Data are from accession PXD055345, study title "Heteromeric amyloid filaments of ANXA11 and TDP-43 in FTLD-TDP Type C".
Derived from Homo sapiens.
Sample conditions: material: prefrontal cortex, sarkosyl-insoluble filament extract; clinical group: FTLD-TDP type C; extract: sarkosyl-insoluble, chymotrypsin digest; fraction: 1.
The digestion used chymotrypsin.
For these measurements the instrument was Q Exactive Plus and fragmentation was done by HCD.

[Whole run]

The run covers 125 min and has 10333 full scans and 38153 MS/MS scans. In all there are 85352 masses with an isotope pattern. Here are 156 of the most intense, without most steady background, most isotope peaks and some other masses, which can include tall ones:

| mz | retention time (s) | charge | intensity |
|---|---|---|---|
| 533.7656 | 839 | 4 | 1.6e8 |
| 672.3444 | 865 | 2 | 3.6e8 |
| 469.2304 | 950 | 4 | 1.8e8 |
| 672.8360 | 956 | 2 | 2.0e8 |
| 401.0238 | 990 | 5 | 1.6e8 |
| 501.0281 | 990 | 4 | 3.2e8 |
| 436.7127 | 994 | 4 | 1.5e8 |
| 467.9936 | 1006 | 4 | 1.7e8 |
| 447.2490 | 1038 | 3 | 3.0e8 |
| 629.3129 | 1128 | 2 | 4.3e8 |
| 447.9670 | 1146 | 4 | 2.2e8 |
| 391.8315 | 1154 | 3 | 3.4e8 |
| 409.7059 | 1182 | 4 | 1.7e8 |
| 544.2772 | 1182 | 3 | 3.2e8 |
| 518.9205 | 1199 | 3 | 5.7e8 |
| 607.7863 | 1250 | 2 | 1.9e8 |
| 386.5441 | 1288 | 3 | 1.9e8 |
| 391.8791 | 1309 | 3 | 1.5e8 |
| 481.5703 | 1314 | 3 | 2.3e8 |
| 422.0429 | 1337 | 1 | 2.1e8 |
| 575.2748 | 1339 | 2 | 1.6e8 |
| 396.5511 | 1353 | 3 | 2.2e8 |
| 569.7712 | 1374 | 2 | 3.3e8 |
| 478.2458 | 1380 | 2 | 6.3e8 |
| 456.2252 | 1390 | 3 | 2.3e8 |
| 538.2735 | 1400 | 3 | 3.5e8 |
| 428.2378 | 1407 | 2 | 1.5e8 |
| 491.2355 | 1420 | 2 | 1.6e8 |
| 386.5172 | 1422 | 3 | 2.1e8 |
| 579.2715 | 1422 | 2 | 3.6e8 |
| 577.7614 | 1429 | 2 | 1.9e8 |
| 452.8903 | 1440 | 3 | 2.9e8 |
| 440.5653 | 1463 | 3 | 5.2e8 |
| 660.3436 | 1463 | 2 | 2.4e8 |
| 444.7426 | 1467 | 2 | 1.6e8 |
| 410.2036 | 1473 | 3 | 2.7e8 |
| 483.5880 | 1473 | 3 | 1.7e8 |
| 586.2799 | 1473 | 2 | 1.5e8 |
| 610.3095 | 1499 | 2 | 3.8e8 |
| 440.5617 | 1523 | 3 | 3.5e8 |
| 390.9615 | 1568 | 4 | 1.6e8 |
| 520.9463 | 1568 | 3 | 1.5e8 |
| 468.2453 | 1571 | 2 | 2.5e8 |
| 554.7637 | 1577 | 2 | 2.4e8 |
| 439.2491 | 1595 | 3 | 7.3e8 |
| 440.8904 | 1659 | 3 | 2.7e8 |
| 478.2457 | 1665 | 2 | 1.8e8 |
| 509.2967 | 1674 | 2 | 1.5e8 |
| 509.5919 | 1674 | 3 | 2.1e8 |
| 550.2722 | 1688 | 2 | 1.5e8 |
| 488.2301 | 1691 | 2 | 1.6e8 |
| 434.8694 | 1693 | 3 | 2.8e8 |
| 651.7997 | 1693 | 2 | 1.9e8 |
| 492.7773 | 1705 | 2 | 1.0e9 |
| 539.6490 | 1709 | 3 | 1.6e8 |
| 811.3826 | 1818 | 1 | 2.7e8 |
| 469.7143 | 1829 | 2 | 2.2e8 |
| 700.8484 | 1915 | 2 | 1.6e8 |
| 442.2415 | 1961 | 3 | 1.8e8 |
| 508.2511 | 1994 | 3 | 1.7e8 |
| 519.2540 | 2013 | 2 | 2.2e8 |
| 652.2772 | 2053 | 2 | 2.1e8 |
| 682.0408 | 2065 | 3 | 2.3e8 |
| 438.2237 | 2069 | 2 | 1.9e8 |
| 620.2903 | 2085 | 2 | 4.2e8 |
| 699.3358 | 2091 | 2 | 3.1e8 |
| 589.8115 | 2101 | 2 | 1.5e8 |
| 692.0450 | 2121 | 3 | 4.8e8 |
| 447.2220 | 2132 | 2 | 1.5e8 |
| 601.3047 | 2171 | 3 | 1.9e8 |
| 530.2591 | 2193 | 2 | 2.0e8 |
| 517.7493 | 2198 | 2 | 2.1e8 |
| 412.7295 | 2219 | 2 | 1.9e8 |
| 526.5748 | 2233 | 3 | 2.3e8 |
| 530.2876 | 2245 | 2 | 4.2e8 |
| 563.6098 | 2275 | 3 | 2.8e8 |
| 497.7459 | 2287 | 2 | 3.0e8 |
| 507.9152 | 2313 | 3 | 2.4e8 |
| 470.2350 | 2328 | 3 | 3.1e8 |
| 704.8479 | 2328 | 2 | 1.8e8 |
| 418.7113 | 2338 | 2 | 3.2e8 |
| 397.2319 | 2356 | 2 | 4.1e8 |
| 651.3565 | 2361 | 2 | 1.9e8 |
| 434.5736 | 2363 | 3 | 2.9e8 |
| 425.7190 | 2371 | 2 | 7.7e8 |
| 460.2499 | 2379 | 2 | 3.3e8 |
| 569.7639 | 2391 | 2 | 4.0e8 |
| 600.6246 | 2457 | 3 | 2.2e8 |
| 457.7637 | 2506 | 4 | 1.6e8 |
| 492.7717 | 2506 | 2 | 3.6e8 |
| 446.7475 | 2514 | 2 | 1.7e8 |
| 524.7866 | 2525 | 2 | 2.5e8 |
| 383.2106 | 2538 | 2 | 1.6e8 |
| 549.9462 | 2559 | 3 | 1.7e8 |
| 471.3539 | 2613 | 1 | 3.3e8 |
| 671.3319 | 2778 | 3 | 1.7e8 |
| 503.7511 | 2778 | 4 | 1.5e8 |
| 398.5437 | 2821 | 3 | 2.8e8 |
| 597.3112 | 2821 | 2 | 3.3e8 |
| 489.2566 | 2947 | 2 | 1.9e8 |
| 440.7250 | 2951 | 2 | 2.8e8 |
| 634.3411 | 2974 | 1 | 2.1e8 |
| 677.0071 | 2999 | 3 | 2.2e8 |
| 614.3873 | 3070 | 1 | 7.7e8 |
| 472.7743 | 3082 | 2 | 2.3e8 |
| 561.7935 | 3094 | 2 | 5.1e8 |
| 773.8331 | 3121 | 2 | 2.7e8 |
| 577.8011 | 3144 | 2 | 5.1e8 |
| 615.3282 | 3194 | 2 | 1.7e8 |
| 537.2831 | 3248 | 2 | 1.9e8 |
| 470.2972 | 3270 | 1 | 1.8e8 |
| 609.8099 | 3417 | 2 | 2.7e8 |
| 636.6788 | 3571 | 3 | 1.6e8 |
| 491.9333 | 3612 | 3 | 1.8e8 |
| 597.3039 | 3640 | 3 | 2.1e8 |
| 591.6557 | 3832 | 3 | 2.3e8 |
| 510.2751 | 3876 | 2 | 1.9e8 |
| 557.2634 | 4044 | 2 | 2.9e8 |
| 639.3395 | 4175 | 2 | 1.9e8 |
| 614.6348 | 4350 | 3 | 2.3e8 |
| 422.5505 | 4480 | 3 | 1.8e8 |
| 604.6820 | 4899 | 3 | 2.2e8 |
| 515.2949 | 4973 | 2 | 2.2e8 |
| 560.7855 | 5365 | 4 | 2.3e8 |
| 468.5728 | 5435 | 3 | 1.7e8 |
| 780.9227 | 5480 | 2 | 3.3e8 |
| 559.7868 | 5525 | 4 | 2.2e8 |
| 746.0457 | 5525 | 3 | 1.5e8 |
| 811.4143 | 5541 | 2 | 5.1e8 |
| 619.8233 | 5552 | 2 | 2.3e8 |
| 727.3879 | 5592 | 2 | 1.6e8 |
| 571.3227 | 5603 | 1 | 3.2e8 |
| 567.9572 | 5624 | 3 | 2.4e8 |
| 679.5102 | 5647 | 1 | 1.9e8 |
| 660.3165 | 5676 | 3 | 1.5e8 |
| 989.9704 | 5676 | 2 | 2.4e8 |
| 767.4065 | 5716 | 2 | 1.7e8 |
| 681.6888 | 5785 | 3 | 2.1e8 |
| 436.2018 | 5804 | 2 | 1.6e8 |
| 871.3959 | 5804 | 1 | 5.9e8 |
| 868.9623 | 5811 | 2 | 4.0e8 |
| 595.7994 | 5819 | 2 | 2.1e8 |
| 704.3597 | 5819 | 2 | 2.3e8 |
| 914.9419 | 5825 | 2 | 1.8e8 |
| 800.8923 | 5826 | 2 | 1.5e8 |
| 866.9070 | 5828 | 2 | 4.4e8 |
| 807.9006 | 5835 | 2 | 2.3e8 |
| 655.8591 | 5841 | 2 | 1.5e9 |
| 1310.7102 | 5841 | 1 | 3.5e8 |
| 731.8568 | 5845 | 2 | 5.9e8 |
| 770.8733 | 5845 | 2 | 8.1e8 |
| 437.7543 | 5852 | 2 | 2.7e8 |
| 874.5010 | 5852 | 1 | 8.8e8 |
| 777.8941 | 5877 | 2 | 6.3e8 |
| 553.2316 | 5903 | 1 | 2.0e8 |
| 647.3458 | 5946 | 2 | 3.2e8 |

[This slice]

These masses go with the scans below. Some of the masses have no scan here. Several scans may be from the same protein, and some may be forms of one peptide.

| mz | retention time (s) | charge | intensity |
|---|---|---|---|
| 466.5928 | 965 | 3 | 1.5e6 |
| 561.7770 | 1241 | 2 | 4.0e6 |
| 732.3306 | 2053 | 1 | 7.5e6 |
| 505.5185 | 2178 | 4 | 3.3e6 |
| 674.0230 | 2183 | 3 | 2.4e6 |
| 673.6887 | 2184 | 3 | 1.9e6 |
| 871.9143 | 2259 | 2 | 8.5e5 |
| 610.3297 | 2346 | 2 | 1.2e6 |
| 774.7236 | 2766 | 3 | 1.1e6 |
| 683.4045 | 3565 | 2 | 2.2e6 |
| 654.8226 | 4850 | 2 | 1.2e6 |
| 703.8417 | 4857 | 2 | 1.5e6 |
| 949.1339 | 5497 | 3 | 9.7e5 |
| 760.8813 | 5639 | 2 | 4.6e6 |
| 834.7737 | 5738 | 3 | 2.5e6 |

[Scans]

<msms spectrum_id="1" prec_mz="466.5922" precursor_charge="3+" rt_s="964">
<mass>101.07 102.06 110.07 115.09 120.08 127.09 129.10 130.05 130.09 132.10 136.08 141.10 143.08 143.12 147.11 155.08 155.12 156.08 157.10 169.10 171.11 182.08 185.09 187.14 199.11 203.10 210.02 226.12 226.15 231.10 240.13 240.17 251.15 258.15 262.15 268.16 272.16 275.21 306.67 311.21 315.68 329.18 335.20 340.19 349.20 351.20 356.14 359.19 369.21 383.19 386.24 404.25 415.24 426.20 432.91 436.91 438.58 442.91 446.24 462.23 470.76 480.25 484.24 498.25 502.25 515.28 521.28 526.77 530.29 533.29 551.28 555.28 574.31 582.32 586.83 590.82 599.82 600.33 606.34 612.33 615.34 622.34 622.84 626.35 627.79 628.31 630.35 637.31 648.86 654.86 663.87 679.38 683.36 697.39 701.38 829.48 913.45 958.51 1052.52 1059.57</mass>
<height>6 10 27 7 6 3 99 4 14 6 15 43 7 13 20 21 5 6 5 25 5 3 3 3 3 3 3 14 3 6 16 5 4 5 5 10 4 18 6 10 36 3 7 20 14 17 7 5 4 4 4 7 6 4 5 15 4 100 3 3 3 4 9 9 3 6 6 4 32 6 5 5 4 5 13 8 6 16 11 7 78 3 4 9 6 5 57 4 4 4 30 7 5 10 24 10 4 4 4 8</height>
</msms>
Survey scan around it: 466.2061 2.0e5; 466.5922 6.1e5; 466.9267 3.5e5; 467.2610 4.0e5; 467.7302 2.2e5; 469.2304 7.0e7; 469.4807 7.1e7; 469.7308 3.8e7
Likeliest peptide: APGITEKAPEEKK (99%)
Fragment assignments: {"147.11": "y1", "275.21": "y2", "404.25": "y3", "533.29": "y4", "630.35": "y5", "315.68": "y5^2", "701.38": "y6", "351.20": "y6^2", "829.48": "y7", "415.24": "y7^2", "1059.57": "y9", "530.29": "y9^2", "586.83": "y10^2", "615.34": "y11^2", "663.87": "y12^2", "442.91": "y12^3", "169.10": "b2", "226.12": "b3", "697.39": "b7", "349.20": "b7^2", "129.10": "y1-18", "130.09": "y1-17", "386.24": "y3-18", "515.28": "y4-18", "258.15": "y4-18^2", "612.33": "y5-18", "306.67": "y5-18^2", "470.76": "y8-18^2", "521.28": "y9-18^2", "606.34": "y11-18^2", "654.86": "y12-18^2", "551.28": "b6-18", "679.38": "b7-18", "340.19": "b7-18^2", "141.10": "a2", "127.09": "internal PG-28", "143.12": "internal GI-28", "155.08": "internal PG", "171.11": "internal GI", "203.10": "internal TE-28", "231.10": "internal TE", "268.16": "internal PGI", "272.16": "internal GIT", "329.18": "internal EKA", "356.14": "internal PEE", "359.19": "internal TEK", "369.21": "internal PGIT", "484.24": "internal PEEK", "498.25": "internal PGITE", "626.35": "internal PGITEK", "102.06": "immonium E"}

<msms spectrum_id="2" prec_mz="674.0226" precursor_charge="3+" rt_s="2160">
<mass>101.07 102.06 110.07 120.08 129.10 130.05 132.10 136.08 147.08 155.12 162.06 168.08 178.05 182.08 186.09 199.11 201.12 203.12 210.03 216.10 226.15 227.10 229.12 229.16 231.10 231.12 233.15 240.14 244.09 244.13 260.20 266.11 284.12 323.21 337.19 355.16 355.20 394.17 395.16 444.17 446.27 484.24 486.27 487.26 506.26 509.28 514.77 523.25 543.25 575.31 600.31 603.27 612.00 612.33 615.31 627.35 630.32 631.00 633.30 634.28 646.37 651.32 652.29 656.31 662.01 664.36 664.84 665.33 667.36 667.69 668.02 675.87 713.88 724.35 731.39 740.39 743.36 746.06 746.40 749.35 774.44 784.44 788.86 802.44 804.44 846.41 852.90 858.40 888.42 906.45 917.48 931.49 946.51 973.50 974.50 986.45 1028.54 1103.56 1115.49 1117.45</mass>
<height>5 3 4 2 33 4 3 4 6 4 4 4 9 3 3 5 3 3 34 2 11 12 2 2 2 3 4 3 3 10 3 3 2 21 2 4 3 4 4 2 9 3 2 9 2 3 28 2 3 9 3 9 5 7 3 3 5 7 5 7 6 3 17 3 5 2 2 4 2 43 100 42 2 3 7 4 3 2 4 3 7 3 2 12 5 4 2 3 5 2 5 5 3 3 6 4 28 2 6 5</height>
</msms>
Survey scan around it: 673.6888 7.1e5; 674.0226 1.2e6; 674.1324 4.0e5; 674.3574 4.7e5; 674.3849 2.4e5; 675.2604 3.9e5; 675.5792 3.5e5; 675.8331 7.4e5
Likeliest peptide: QGPEKEPPKPEQVESRAL isolated at M+1 (99%)
Fragment assignments: {"132.10": "y1", "446.27": "y4", "575.31": "y5", "802.44": "y7", "931.49": "y8", "1028.54": "y9", "514.77": "y9^2", "627.35": "y11^2", "675.87": "y12^2", "740.39": "y13^2", "804.44": "y14^2", "917.48": "y16^2", "612.00": "y16^3", "631.00": "y17^3", "186.09": "b2", "784.44": "y7-18", "506.26": "y9-17^2", "667.36": "y12-17^2", "731.39": "y13-18^2", "168.08": "b2-18", "266.11": "b3-17", "394.17": "b4-18", "395.16": "b4-17", "523.25": "b5-17", "652.29": "b6-17", "749.35": "b7-17", "973.50": "b9-18", "974.50": "b9-17", "487.26": "b9-18^2", "600.31": "b11-18^2", "713.88": "b13-18^2", "101.07": "a1", "667.69": "precursor-18^3", "668.02": "precursor-17^3", "199.11": "internal PE-28", "201.12": "internal VE-28", "226.15": "internal PK", "227.10": "internal PE", "229.12": "internal VE", "284.12": "internal GPE", "323.21": "internal PPK", "337.19": "internal PEK-18", "355.16": "internal PEQ", "355.20": "internal PEK", "484.24": "internal PEKE", "102.06": "immonium E", "612.33": "y16^3 iso1"}

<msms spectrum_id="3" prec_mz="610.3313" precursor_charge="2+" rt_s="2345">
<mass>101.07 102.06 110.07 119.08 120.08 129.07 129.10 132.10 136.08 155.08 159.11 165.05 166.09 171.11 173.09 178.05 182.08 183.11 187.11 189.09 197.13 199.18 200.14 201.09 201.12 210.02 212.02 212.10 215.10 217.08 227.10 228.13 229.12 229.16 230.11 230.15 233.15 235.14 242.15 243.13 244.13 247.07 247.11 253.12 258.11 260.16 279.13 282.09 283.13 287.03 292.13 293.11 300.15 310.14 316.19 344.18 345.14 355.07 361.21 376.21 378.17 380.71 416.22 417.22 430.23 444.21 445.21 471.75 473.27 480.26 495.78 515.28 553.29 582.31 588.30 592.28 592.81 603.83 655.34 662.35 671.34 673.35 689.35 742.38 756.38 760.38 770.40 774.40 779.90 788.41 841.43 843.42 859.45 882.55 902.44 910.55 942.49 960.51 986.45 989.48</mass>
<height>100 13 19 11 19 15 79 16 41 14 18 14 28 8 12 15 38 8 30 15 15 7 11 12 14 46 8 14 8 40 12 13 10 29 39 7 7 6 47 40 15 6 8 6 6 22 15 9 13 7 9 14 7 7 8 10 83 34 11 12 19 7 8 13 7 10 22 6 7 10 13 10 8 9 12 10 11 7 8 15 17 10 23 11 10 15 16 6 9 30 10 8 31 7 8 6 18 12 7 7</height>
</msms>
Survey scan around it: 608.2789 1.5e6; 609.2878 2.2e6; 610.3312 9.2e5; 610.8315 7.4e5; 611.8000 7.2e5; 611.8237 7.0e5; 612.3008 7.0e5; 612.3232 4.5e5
Likeliest peptide: VSSAKDTVATQL (99%)
Fragment assignments: {"132.10": "y1", "260.16": "y2", "361.21": "y3", "187.11": "b2", "473.27": "b5", "588.30": "b6", "689.35": "b7", "788.41": "b8", "859.45": "b9", "430.23": "b9^2", "960.51": "b10", "242.15": "y2-18", "243.13": "y2-17", "344.18": "y3-17", "671.34": "b7-18", "770.40": "b8-18", "841.43": "b9-18", "942.49": "b10-18", "471.75": "b10-18^2", "159.11": "a2", "101.07": "immonium Q"}

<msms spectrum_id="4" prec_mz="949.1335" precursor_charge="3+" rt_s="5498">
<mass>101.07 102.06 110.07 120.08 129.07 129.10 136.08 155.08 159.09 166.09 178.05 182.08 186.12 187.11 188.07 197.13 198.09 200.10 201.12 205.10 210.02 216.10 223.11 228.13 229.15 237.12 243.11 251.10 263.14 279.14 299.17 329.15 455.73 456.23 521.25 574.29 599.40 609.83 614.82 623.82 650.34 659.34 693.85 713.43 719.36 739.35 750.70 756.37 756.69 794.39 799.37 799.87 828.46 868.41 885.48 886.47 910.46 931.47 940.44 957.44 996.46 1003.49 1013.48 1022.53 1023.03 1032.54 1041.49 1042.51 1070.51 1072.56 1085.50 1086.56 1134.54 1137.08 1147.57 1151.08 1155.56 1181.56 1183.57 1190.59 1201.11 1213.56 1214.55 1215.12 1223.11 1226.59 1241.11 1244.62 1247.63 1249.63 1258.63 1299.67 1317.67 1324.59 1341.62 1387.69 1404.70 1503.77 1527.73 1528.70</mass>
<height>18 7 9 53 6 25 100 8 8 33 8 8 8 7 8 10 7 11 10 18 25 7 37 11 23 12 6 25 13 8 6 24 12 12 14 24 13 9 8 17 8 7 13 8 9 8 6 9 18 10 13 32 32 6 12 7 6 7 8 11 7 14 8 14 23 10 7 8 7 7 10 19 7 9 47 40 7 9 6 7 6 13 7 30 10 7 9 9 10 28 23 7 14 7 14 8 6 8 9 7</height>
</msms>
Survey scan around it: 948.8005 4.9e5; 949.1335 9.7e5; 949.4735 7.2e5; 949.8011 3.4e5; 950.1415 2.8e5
Likeliest peptide: ARIATSLDGFDVASVQQQRQEQSYF isolated at M+1 (99%)
Fragment assignments: {"166.09": "y1", "329.15": "y2", "957.44": "y7", "1085.50": "y8", "1213.56": "y9", "1341.62": "y10", "1527.73": "y12", "799.87": "y13^2", "713.43": "b7", "828.46": "b8", "885.48": "b9", "1032.54": "b10", "1147.57": "b11", "574.29": "b11^2", "623.82": "b12^2", "1317.67": "b13", "659.34": "b13^2", "1404.70": "b14", "1503.77": "b15", "1022.53": "b19^2", "1086.56": "b20^2", "1151.08": "b21^2", "1215.12": "b22^2", "1258.63": "b23^2", "1324.59": "y10-17", "614.82": "b12-18^2", "1299.67": "b13-18", "650.34": "b13-18^2", "1387.69": "b14-17", "693.85": "b14-18^2", "1249.63": "b23-18^2", "187.11": "internal SV", "198.09": "internal QS-18", "201.12": "internal SL", "205.10": "internal GF", "216.10": "internal QS", "223.11": "internal SY-28", "228.13": "internal VQ", "251.10": "internal SY", "101.07": "immonium Q", "102.06": "immonium E", "120.08": "immonium F", "136.08": "immonium Y", "1023.03": "b19^2 iso1"}

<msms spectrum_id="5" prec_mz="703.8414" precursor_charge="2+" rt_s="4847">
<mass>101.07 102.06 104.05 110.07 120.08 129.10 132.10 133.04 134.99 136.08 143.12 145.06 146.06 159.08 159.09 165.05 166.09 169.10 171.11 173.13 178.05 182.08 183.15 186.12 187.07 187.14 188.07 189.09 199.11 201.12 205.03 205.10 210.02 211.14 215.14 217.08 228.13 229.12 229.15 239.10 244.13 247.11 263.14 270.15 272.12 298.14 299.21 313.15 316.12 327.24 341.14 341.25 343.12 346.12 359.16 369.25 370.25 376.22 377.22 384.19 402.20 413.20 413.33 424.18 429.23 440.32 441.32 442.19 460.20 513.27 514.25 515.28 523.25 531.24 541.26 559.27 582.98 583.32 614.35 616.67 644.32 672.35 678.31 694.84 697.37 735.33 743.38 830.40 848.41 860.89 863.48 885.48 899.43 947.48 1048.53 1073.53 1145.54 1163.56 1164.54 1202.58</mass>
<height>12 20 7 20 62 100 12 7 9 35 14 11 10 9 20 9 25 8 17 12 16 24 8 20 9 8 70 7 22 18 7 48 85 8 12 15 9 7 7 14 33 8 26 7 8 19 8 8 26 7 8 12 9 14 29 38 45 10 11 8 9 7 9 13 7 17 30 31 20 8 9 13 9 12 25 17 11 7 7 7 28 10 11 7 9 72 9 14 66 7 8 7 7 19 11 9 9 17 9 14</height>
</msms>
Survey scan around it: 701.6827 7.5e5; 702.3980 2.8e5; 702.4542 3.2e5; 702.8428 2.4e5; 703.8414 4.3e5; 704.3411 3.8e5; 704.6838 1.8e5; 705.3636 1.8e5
Likeliest peptide: SGVDTVLGKSEEW (99%)
Fragment assignments: {"205.10": "y1", "678.31": "y5", "735.33": "y6", "848.41": "y7", "947.48": "y8", "1048.53": "y9", "1163.56": "y10", "145.06": "b2", "244.13": "b3", "359.16": "b4", "460.20": "b5", "559.27": "b6", "672.35": "b7", "429.23": "b9^2", "1073.53": "b11", "1202.58": "b12", "316.12": "y2-18", "830.40": "y7-18", "1145.54": "y10-18", "341.14": "b4-18", "442.19": "b5-18", "541.26": "b6-18", "694.84": "precursor-18^2", "272.12": "internal GVD", "299.21": "internal LGK", "346.12": "internal SEE", "402.20": "internal GKSE", "102.06": "immonium E", "159.09": "immonium W"}

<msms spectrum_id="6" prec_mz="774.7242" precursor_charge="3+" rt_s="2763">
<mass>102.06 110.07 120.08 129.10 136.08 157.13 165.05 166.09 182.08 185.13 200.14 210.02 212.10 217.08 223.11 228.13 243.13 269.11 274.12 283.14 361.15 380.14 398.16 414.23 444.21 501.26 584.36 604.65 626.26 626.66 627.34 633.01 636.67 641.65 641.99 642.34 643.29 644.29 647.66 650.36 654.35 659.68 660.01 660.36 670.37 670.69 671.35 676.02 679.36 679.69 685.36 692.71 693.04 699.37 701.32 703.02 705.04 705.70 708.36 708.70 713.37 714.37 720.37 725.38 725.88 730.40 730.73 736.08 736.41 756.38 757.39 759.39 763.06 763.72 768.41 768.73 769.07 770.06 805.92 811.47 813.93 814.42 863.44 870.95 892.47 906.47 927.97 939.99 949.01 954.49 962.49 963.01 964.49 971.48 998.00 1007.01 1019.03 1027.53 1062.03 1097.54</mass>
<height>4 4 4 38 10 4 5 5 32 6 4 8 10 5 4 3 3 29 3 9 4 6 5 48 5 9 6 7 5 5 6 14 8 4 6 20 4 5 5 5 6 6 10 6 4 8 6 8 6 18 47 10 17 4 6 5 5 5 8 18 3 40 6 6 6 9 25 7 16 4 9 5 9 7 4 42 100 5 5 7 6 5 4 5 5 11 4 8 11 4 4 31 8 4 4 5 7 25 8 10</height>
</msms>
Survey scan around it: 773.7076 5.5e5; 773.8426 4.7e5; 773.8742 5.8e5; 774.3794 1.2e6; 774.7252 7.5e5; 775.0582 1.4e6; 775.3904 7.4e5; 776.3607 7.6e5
Likeliest peptide: KAEDEVQRERVSAKNALESY (99%)
Fragment assignments: {"182.08": "y1", "269.11": "y2", "398.16": "y3", "939.99": "y16^2", "1062.03": "y18^2", "1097.54": "y19^2", "200.14": "b2", "444.21": "b4", "714.37": "b12^2", "813.93": "b14^2", "870.95": "b15^2", "906.47": "b16^2", "963.01": "b17^2", "1027.53": "b18^2", "380.14": "y3-18", "954.49": "b17-17^2", "1019.03": "b18-17^2", "768.73": "precursor-18^3", "102.06": "immonium E", "136.08": "immonium Y", "769.07": "precursor-18^3 iso1"}

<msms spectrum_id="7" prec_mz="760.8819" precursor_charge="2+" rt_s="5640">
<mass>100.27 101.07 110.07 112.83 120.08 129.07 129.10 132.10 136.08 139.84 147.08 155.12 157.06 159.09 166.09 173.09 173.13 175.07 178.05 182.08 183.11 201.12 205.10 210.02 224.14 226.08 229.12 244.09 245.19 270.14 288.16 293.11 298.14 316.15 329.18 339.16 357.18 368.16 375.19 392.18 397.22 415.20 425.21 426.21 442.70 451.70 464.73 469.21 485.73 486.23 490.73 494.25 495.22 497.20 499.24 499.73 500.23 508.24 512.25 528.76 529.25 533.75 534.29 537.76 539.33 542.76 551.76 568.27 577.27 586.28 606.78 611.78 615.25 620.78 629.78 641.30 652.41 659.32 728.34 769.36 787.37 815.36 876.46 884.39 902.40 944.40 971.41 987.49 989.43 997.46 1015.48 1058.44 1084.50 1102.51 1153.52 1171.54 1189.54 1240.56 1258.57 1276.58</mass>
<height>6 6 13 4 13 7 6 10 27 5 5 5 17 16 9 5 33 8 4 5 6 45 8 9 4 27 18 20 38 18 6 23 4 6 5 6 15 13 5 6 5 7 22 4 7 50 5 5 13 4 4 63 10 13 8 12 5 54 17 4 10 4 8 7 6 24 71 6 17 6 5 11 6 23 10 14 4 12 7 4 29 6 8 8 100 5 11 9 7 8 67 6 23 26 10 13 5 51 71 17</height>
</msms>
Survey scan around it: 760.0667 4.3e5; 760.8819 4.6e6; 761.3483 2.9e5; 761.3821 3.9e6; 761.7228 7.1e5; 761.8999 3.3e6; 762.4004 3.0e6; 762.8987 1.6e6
Likeliest peptide: SSIHSFQDLSSSIL (99%)
Fragment assignments: {"132.10": "y1", "245.19": "y2", "175.07": "b2", "288.16": "b3", "425.21": "b4", "512.25": "b5", "659.32": "b6", "787.37": "b7", "902.40": "b8", "451.70": "b8^2", "1015.48": "b9", "508.24": "b9^2", "1102.51": "b10", "551.76": "b10^2", "1189.54": "b11", "1276.58": "b12", "157.06": "b2-18", "270.14": "b3-18", "641.30": "b6-18", "769.36": "b7-18", "884.39": "b8-18", "442.70": "b8-18^2", "997.46": "b9-18", "499.24": "b9-18^2", "499.73": "b9-17^2", "1084.50": "b10-18", "542.76": "b10-18^2", "1171.54": "b11-18", "586.28": "b11-18^2", "1258.57": "b12-18", "629.78": "b12-18^2", "147.08": "a2", "397.22": "a4", "987.49": "a9", "173.13": "internal SI-28", "183.11": "internal SI-18", "201.12": "internal SI", "229.12": "internal DL", "244.09": "internal QD", "298.14": "internal DLS-18", "316.15": "internal DLS", "357.18": "internal QDL", "375.19": "internal LSSS", "500.23": "internal HSFQ", "101.07": "immonium Q", "110.07": "immonium H", "120.08": "immonium F"}

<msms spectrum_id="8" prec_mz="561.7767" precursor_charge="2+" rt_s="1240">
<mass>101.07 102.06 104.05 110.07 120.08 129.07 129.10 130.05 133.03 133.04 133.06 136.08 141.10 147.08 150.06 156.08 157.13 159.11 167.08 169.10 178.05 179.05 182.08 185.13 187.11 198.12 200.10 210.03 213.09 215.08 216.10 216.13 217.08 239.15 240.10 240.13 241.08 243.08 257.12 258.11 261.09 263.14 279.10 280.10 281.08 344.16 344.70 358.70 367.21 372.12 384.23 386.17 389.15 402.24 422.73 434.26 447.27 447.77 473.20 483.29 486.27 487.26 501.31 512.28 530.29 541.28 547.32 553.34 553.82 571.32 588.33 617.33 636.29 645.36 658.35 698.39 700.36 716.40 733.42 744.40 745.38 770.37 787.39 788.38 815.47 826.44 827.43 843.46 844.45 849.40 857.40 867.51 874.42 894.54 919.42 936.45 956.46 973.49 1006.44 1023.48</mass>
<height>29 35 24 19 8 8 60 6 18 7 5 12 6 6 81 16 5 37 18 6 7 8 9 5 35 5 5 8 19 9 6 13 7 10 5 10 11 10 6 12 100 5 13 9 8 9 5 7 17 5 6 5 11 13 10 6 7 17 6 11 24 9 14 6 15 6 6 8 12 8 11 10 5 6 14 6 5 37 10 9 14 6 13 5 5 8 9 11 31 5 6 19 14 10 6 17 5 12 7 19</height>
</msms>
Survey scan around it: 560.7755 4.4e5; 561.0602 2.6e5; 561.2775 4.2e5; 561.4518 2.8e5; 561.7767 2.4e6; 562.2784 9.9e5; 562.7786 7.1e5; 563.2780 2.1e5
Likeliest peptide: VSSKVSGAQEM (99%)
Fragment assignments: {"150.06": "y1", "279.10": "y2", "849.40": "y8", "936.45": "y9", "1023.48": "y10", "187.11": "b2", "402.24": "b4", "501.31": "b5", "588.33": "b6", "645.36": "b7", "716.40": "b8", "358.70": "b8^2", "844.45": "b9", "422.73": "b9^2", "973.49": "b10", "261.09": "y2-18", "389.15": "y3-18", "919.42": "y9-17", "1006.44": "y10-17", "169.10": "b2-18", "384.23": "b4-18", "483.29": "b5-18", "698.39": "b8-18", "826.44": "b9-18", "827.43": "b9-17", "956.46": "b10-17", "159.11": "a2", "129.07": "internal GA", "198.12": "internal SK-18", "200.10": "internal AQ", "216.10": "internal SGA", "216.13": "internal SK", "240.10": "internal QE-18", "257.12": "internal GAQ", "258.11": "internal QE", "344.16": "internal SGAQ", "386.17": "internal GAQE", "101.07": "immonium Q", "102.06": "immonium E", "104.05": "immonium M"}

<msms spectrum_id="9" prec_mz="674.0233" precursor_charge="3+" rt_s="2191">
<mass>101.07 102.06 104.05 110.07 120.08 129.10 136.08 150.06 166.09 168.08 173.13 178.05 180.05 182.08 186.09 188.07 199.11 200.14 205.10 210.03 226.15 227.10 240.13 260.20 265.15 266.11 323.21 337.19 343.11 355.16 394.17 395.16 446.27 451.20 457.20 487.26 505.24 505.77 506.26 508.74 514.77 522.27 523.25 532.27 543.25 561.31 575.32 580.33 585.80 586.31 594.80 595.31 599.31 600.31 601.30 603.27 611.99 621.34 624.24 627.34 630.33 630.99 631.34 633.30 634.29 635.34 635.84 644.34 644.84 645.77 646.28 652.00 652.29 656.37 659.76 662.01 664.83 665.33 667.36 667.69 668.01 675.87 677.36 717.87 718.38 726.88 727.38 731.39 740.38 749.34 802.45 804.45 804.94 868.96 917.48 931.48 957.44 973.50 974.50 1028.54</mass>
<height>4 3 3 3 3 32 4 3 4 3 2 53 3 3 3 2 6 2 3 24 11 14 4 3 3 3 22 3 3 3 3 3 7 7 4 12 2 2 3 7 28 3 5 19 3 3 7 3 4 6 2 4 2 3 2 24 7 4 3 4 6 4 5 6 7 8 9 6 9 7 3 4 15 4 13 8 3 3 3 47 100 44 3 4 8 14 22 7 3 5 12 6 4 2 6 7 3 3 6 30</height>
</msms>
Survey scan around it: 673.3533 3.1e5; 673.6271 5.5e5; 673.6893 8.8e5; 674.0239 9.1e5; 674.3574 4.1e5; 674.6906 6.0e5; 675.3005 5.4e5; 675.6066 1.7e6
Likeliest peptide: QGPEKEPPKPEQVESRAL isolated at M+1 (99%)
Fragment assignments: {"446.27": "y4", "575.32": "y5", "802.45": "y7", "931.48": "y8", "1028.54": "y9", "514.77": "y9^2", "627.34": "y11^2", "675.87": "y12^2", "740.38": "y13^2", "804.45": "y14^2", "868.96": "y15^2", "917.48": "y16^2", "611.99": "y16^3", "186.09": "b2", "656.37": "y6-18", "505.77": "y9-18^2", "506.26": "y9-17^2", "667.36": "y12-17^2", "731.39": "y13-18^2", "168.08": "b2-18", "266.11": "b3-17", "394.17": "b4-18", "395.16": "b4-17", "522.27": "b5-18", "523.25": "b5-17", "652.29": "b6-17", "749.34": "b7-17", "973.50": "b9-18", "974.50": "b9-17", "487.26": "b9-18^2", "600.31": "b11-18^2", "664.83": "b12-17^2", "101.07": "a1", "667.69": "precursor-18^3", "668.01": "precursor-17^3", "199.11": "internal PE-28", "226.15": "internal PK", "227.10": "internal PE", "323.21": "internal PPK", "355.16": "internal PEQ", "677.36": "internal PPKPEQ", "102.06": "immonium E", "665.33": "b12-17^2 iso1"}

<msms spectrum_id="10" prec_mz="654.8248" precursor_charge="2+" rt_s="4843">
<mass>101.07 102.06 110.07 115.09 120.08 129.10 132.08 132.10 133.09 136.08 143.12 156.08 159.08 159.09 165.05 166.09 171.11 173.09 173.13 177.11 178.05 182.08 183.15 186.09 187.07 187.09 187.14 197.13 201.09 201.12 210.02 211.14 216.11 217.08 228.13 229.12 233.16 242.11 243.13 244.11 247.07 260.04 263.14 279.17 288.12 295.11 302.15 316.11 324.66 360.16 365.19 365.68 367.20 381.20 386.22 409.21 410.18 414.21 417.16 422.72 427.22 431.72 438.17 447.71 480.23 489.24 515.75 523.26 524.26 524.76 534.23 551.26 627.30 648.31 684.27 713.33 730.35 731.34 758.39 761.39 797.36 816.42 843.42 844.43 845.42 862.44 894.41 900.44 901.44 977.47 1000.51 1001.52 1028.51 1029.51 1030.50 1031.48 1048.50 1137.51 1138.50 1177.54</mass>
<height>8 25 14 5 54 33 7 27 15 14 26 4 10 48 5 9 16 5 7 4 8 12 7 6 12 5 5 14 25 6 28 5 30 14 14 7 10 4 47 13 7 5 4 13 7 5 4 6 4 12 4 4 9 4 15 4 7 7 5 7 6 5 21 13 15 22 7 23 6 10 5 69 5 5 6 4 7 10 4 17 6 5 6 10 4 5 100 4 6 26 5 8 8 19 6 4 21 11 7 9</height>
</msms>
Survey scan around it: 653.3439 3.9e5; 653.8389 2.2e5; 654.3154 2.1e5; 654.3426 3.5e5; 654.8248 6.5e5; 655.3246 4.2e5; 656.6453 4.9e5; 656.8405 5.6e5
Likeliest peptide: ADNHLPLTDAEL (99%)
Fragment assignments: {"132.10": "y1", "758.39": "y7", "187.07": "b2", "438.17": "b4", "551.26": "b5", "648.31": "b6", "324.66": "b6^2", "761.39": "b7", "381.20": "b7^2", "862.44": "b8", "431.72": "b8^2", "977.47": "b9", "489.24": "b9^2", "1048.50": "b10", "524.76": "b10^2", "1177.54": "b11", "243.13": "y2-18", "534.23": "b5-17", "844.43": "b8-18", "422.72": "b8-18^2", "480.23": "b9-18^2", "1030.50": "b10-18", "1031.48": "b10-17", "515.75": "b10-18^2", "159.08": "a2", "410.18": "a4", "523.26": "a5", "288.12": "internal TDA", "316.11": "internal DAE", "365.19": "internal NHL", "417.16": "internal TDAE", "427.22": "internal PLTD", "627.30": "internal PLTDAE", "102.06": "immonium E", "110.07": "immonium H"}

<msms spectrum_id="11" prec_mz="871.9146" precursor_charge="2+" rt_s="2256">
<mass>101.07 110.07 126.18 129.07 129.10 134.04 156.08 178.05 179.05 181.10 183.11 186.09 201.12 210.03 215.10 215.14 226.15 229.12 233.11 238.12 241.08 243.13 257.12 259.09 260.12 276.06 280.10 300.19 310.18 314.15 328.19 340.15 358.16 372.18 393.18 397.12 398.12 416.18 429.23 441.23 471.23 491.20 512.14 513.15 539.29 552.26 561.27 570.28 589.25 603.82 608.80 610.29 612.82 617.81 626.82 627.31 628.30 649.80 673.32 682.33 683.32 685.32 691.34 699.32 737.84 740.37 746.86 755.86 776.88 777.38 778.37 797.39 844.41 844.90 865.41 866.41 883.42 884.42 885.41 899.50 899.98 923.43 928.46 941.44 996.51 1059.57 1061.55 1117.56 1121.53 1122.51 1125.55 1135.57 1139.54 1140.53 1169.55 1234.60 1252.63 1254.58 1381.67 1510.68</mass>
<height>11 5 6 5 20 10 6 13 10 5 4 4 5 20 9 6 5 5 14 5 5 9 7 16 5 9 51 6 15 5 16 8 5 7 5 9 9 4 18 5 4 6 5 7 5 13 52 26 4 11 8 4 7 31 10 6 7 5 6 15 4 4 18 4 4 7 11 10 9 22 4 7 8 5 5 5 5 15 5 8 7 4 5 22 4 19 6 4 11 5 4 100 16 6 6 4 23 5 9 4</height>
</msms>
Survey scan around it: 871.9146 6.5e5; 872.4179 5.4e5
Likeliest peptide: GAQGPKGGSGSGPTIEEVD (99%)
Fragment assignments: {"134.04": "y1", "233.11": "y2", "491.20": "y4", "129.07": "b2", "257.12": "b3", "314.15": "b4", "539.29": "b6", "740.37": "b9", "797.39": "b10", "884.42": "b11", "941.44": "b12", "1139.54": "b14", "570.28": "b14^2", "1252.63": "b15", "626.82": "b15^2", "1381.67": "b16", "691.34": "b16^2", "755.86": "b17^2", "215.10": "y2-18", "866.41": "b11-18", "923.43": "b12-18", "1121.53": "b14-18", "1122.51": "b14-17", "561.27": "b14-18^2", "1234.60": "b15-18", "617.81": "b15-18^2", "682.33": "b16-18^2", "746.86": "b17-18^2", "101.07": "a2", "340.15": "internal EEV-18", "358.16": "internal EEV", "372.18": "internal IEE", "441.23": "internal PTIE"}

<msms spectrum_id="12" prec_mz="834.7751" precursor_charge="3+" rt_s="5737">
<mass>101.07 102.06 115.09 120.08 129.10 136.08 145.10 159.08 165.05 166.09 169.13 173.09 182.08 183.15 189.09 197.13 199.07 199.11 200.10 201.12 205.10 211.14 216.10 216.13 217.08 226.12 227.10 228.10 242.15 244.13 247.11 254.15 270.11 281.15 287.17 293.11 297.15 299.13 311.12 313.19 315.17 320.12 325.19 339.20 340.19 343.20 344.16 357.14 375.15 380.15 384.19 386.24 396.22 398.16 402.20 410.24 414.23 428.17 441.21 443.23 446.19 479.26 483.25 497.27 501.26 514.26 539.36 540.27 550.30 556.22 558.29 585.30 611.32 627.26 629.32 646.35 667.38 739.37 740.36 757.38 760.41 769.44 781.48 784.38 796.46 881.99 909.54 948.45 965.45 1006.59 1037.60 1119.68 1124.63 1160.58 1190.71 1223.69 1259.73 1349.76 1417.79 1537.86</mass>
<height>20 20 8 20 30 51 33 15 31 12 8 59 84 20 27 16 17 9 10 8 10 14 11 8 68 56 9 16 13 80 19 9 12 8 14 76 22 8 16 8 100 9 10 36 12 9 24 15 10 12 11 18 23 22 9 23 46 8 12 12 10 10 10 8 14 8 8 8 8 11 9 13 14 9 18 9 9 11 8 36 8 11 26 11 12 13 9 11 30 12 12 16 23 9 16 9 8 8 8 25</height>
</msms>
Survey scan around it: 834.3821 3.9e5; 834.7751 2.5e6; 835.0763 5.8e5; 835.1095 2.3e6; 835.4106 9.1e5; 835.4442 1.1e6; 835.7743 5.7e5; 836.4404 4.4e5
Likeliest peptide: TAAAVSGAQPILSKLEPQIASASEY (99%)
Fragment assignments: {"182.08": "y1", "311.12": "y2", "398.16": "y3", "556.22": "y5", "627.26": "y6", "965.45": "y9", "173.09": "b2", "244.13": "b3", "315.17": "b4", "414.23": "b5", "501.26": "b6", "558.29": "b7", "629.32": "b8", "757.38": "b9", "1537.86": "b16", "769.44": "b16^2", "881.99": "b18^2", "293.11": "y2-18", "380.15": "y3-18", "226.12": "b3-18", "297.15": "b4-18", "396.22": "b5-18", "483.25": "b6-18", "540.27": "b7-18", "611.32": "b8-18", "739.37": "b9-18", "145.10": "a2", "216.13": "a3", "287.17": "a4", "386.24": "a5", "159.08": "internal AS", "183.15": "internal PI-28", "189.09": "internal SE-28", "199.07": "internal SE-18", "199.11": "internal EP-28", "200.10": "internal AQ", "201.12": "internal LS", "211.14": "internal PI", "216.10": "internal SGA", "217.08": "internal SE", "227.10": "internal EP", "242.15": "internal QI", "313.19": "internal QIA", "339.20": "internal QPI", "340.19": "internal LEP", "343.20": "internal IASA", "344.16": "internal SGAQ", "375.15": "internal SASE", "410.24": "internal AQPI", "497.27": "internal PQIAS", "101.07": "immonium Q", "102.06": "immonium E", "136.08": "immonium Y"}

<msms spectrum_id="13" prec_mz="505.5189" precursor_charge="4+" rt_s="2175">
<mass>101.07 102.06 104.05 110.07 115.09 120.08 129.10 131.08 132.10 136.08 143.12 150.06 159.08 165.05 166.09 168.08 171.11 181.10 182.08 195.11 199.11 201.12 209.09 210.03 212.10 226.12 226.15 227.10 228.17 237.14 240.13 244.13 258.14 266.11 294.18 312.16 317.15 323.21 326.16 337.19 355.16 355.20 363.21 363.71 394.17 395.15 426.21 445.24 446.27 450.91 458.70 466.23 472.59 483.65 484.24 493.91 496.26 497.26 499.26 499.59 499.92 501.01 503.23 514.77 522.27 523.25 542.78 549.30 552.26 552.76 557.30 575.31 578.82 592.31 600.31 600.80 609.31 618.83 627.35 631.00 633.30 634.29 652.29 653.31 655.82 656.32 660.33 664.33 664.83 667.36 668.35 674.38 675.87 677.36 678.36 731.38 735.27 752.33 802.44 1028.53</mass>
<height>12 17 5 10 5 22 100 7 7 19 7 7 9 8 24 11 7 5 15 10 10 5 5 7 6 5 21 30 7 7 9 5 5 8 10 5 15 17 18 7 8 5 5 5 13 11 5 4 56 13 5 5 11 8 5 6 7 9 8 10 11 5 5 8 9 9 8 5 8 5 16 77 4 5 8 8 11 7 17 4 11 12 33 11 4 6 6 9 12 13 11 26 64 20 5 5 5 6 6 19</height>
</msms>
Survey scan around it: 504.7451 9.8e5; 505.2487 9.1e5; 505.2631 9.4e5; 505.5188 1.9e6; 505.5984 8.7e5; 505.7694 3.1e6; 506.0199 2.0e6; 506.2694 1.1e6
Likeliest peptide: QGPEKEPPKPEQVESRAL (98%)
Fragment assignments: {"132.10": "y1", "446.27": "y4", "575.31": "y5", "674.38": "y6", "802.44": "y7", "1028.53": "y9", "514.77": "y9^2", "578.82": "y10^2", "627.35": "y11^2", "675.87": "y12^2", "450.91": "y12^3", "631.00": "y17^3", "496.26": "b9^2", "609.31": "b11^2", "557.30": "y5-18", "618.83": "y11-17^2", "667.36": "y12-17^2", "731.38": "y13-18^2", "168.08": "b2-18", "266.11": "b3-17", "394.17": "b4-18", "395.15": "b4-17", "522.27": "b5-18", "523.25": "b5-17", "652.29": "b6-17", "326.16": "b6-18^2", "600.31": "b11-18^2", "600.80": "b11-17^2", "664.33": "b12-18^2", "664.83": "b12-17^2", "101.07": "a1", "501.01": "precursor-18^4", "195.11": "internal PP", "199.11": "internal PE-28", "209.09": "internal PE-18", "226.15": "internal PK", "227.10": "internal PE", "240.13": "internal EK-18", "258.14": "internal EK", "323.21": "internal PPK", "337.19": "internal PEK-18", "355.16": "internal PEQ", "355.20": "internal PEK", "484.24": "internal PEKE", "549.30": "internal PPKPE", "677.36": "internal PPKPEQ", "102.06": "immonium E"}

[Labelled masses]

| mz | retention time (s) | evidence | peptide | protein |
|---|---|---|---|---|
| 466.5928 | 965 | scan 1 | APGITEKAPEEKK | PLIN3 |
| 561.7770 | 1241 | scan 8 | VSSKVSGAQEM | PLIN3 |
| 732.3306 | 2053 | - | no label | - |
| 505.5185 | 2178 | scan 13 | QGPEKEPPKPEQVESRAL | PLIN3 |
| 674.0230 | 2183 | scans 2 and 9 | QGPEKEPPKPEQVESRAL isolated at M+1 | PLIN3 |
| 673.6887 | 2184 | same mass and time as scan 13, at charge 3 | QGPEKEPPKPEQVESRAL | PLIN3 |
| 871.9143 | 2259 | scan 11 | GAQGPKGGSGSGPTIEEVD | HSPA1A |
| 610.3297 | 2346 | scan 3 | VSSAKDTVATQL | PLIN3 |
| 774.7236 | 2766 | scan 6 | KAEDEVQRERVSAKNALESY | HSPA1A |
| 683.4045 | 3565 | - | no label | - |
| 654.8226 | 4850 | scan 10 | ADNHLPLTDAEL | PLIN3 |
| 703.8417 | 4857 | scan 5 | SGVDTVLGKSEEW | PLIN3 |
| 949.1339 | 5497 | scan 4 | ARIATSLDGFDVASVQQQRQEQSYF isolated at M+1 | PLIN3 |
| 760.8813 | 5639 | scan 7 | SSIHSFQDLSSSIL | PLIN3 |
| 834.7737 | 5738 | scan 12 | TAAAVSGAQPILSKLEPQIASASEY | PLIN3 |

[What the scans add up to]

- Scans 1, 2, 3, 4, 5, 7, 8, 9, 10, 12 and 13: 9 peptides of Perilipin-3 (PLIN3, O60664). These scans cover residues 71-95, 125-147, 187-236, 310-327, 374-387 and 422-434 of its 434 residues.
- Scans 6 and 11: 2 peptides of Heat shock 70 kDa protein 1A (HSPA1A, P0DMV8). These scans cover residues 526-545 and 623-641 of its 641 residues.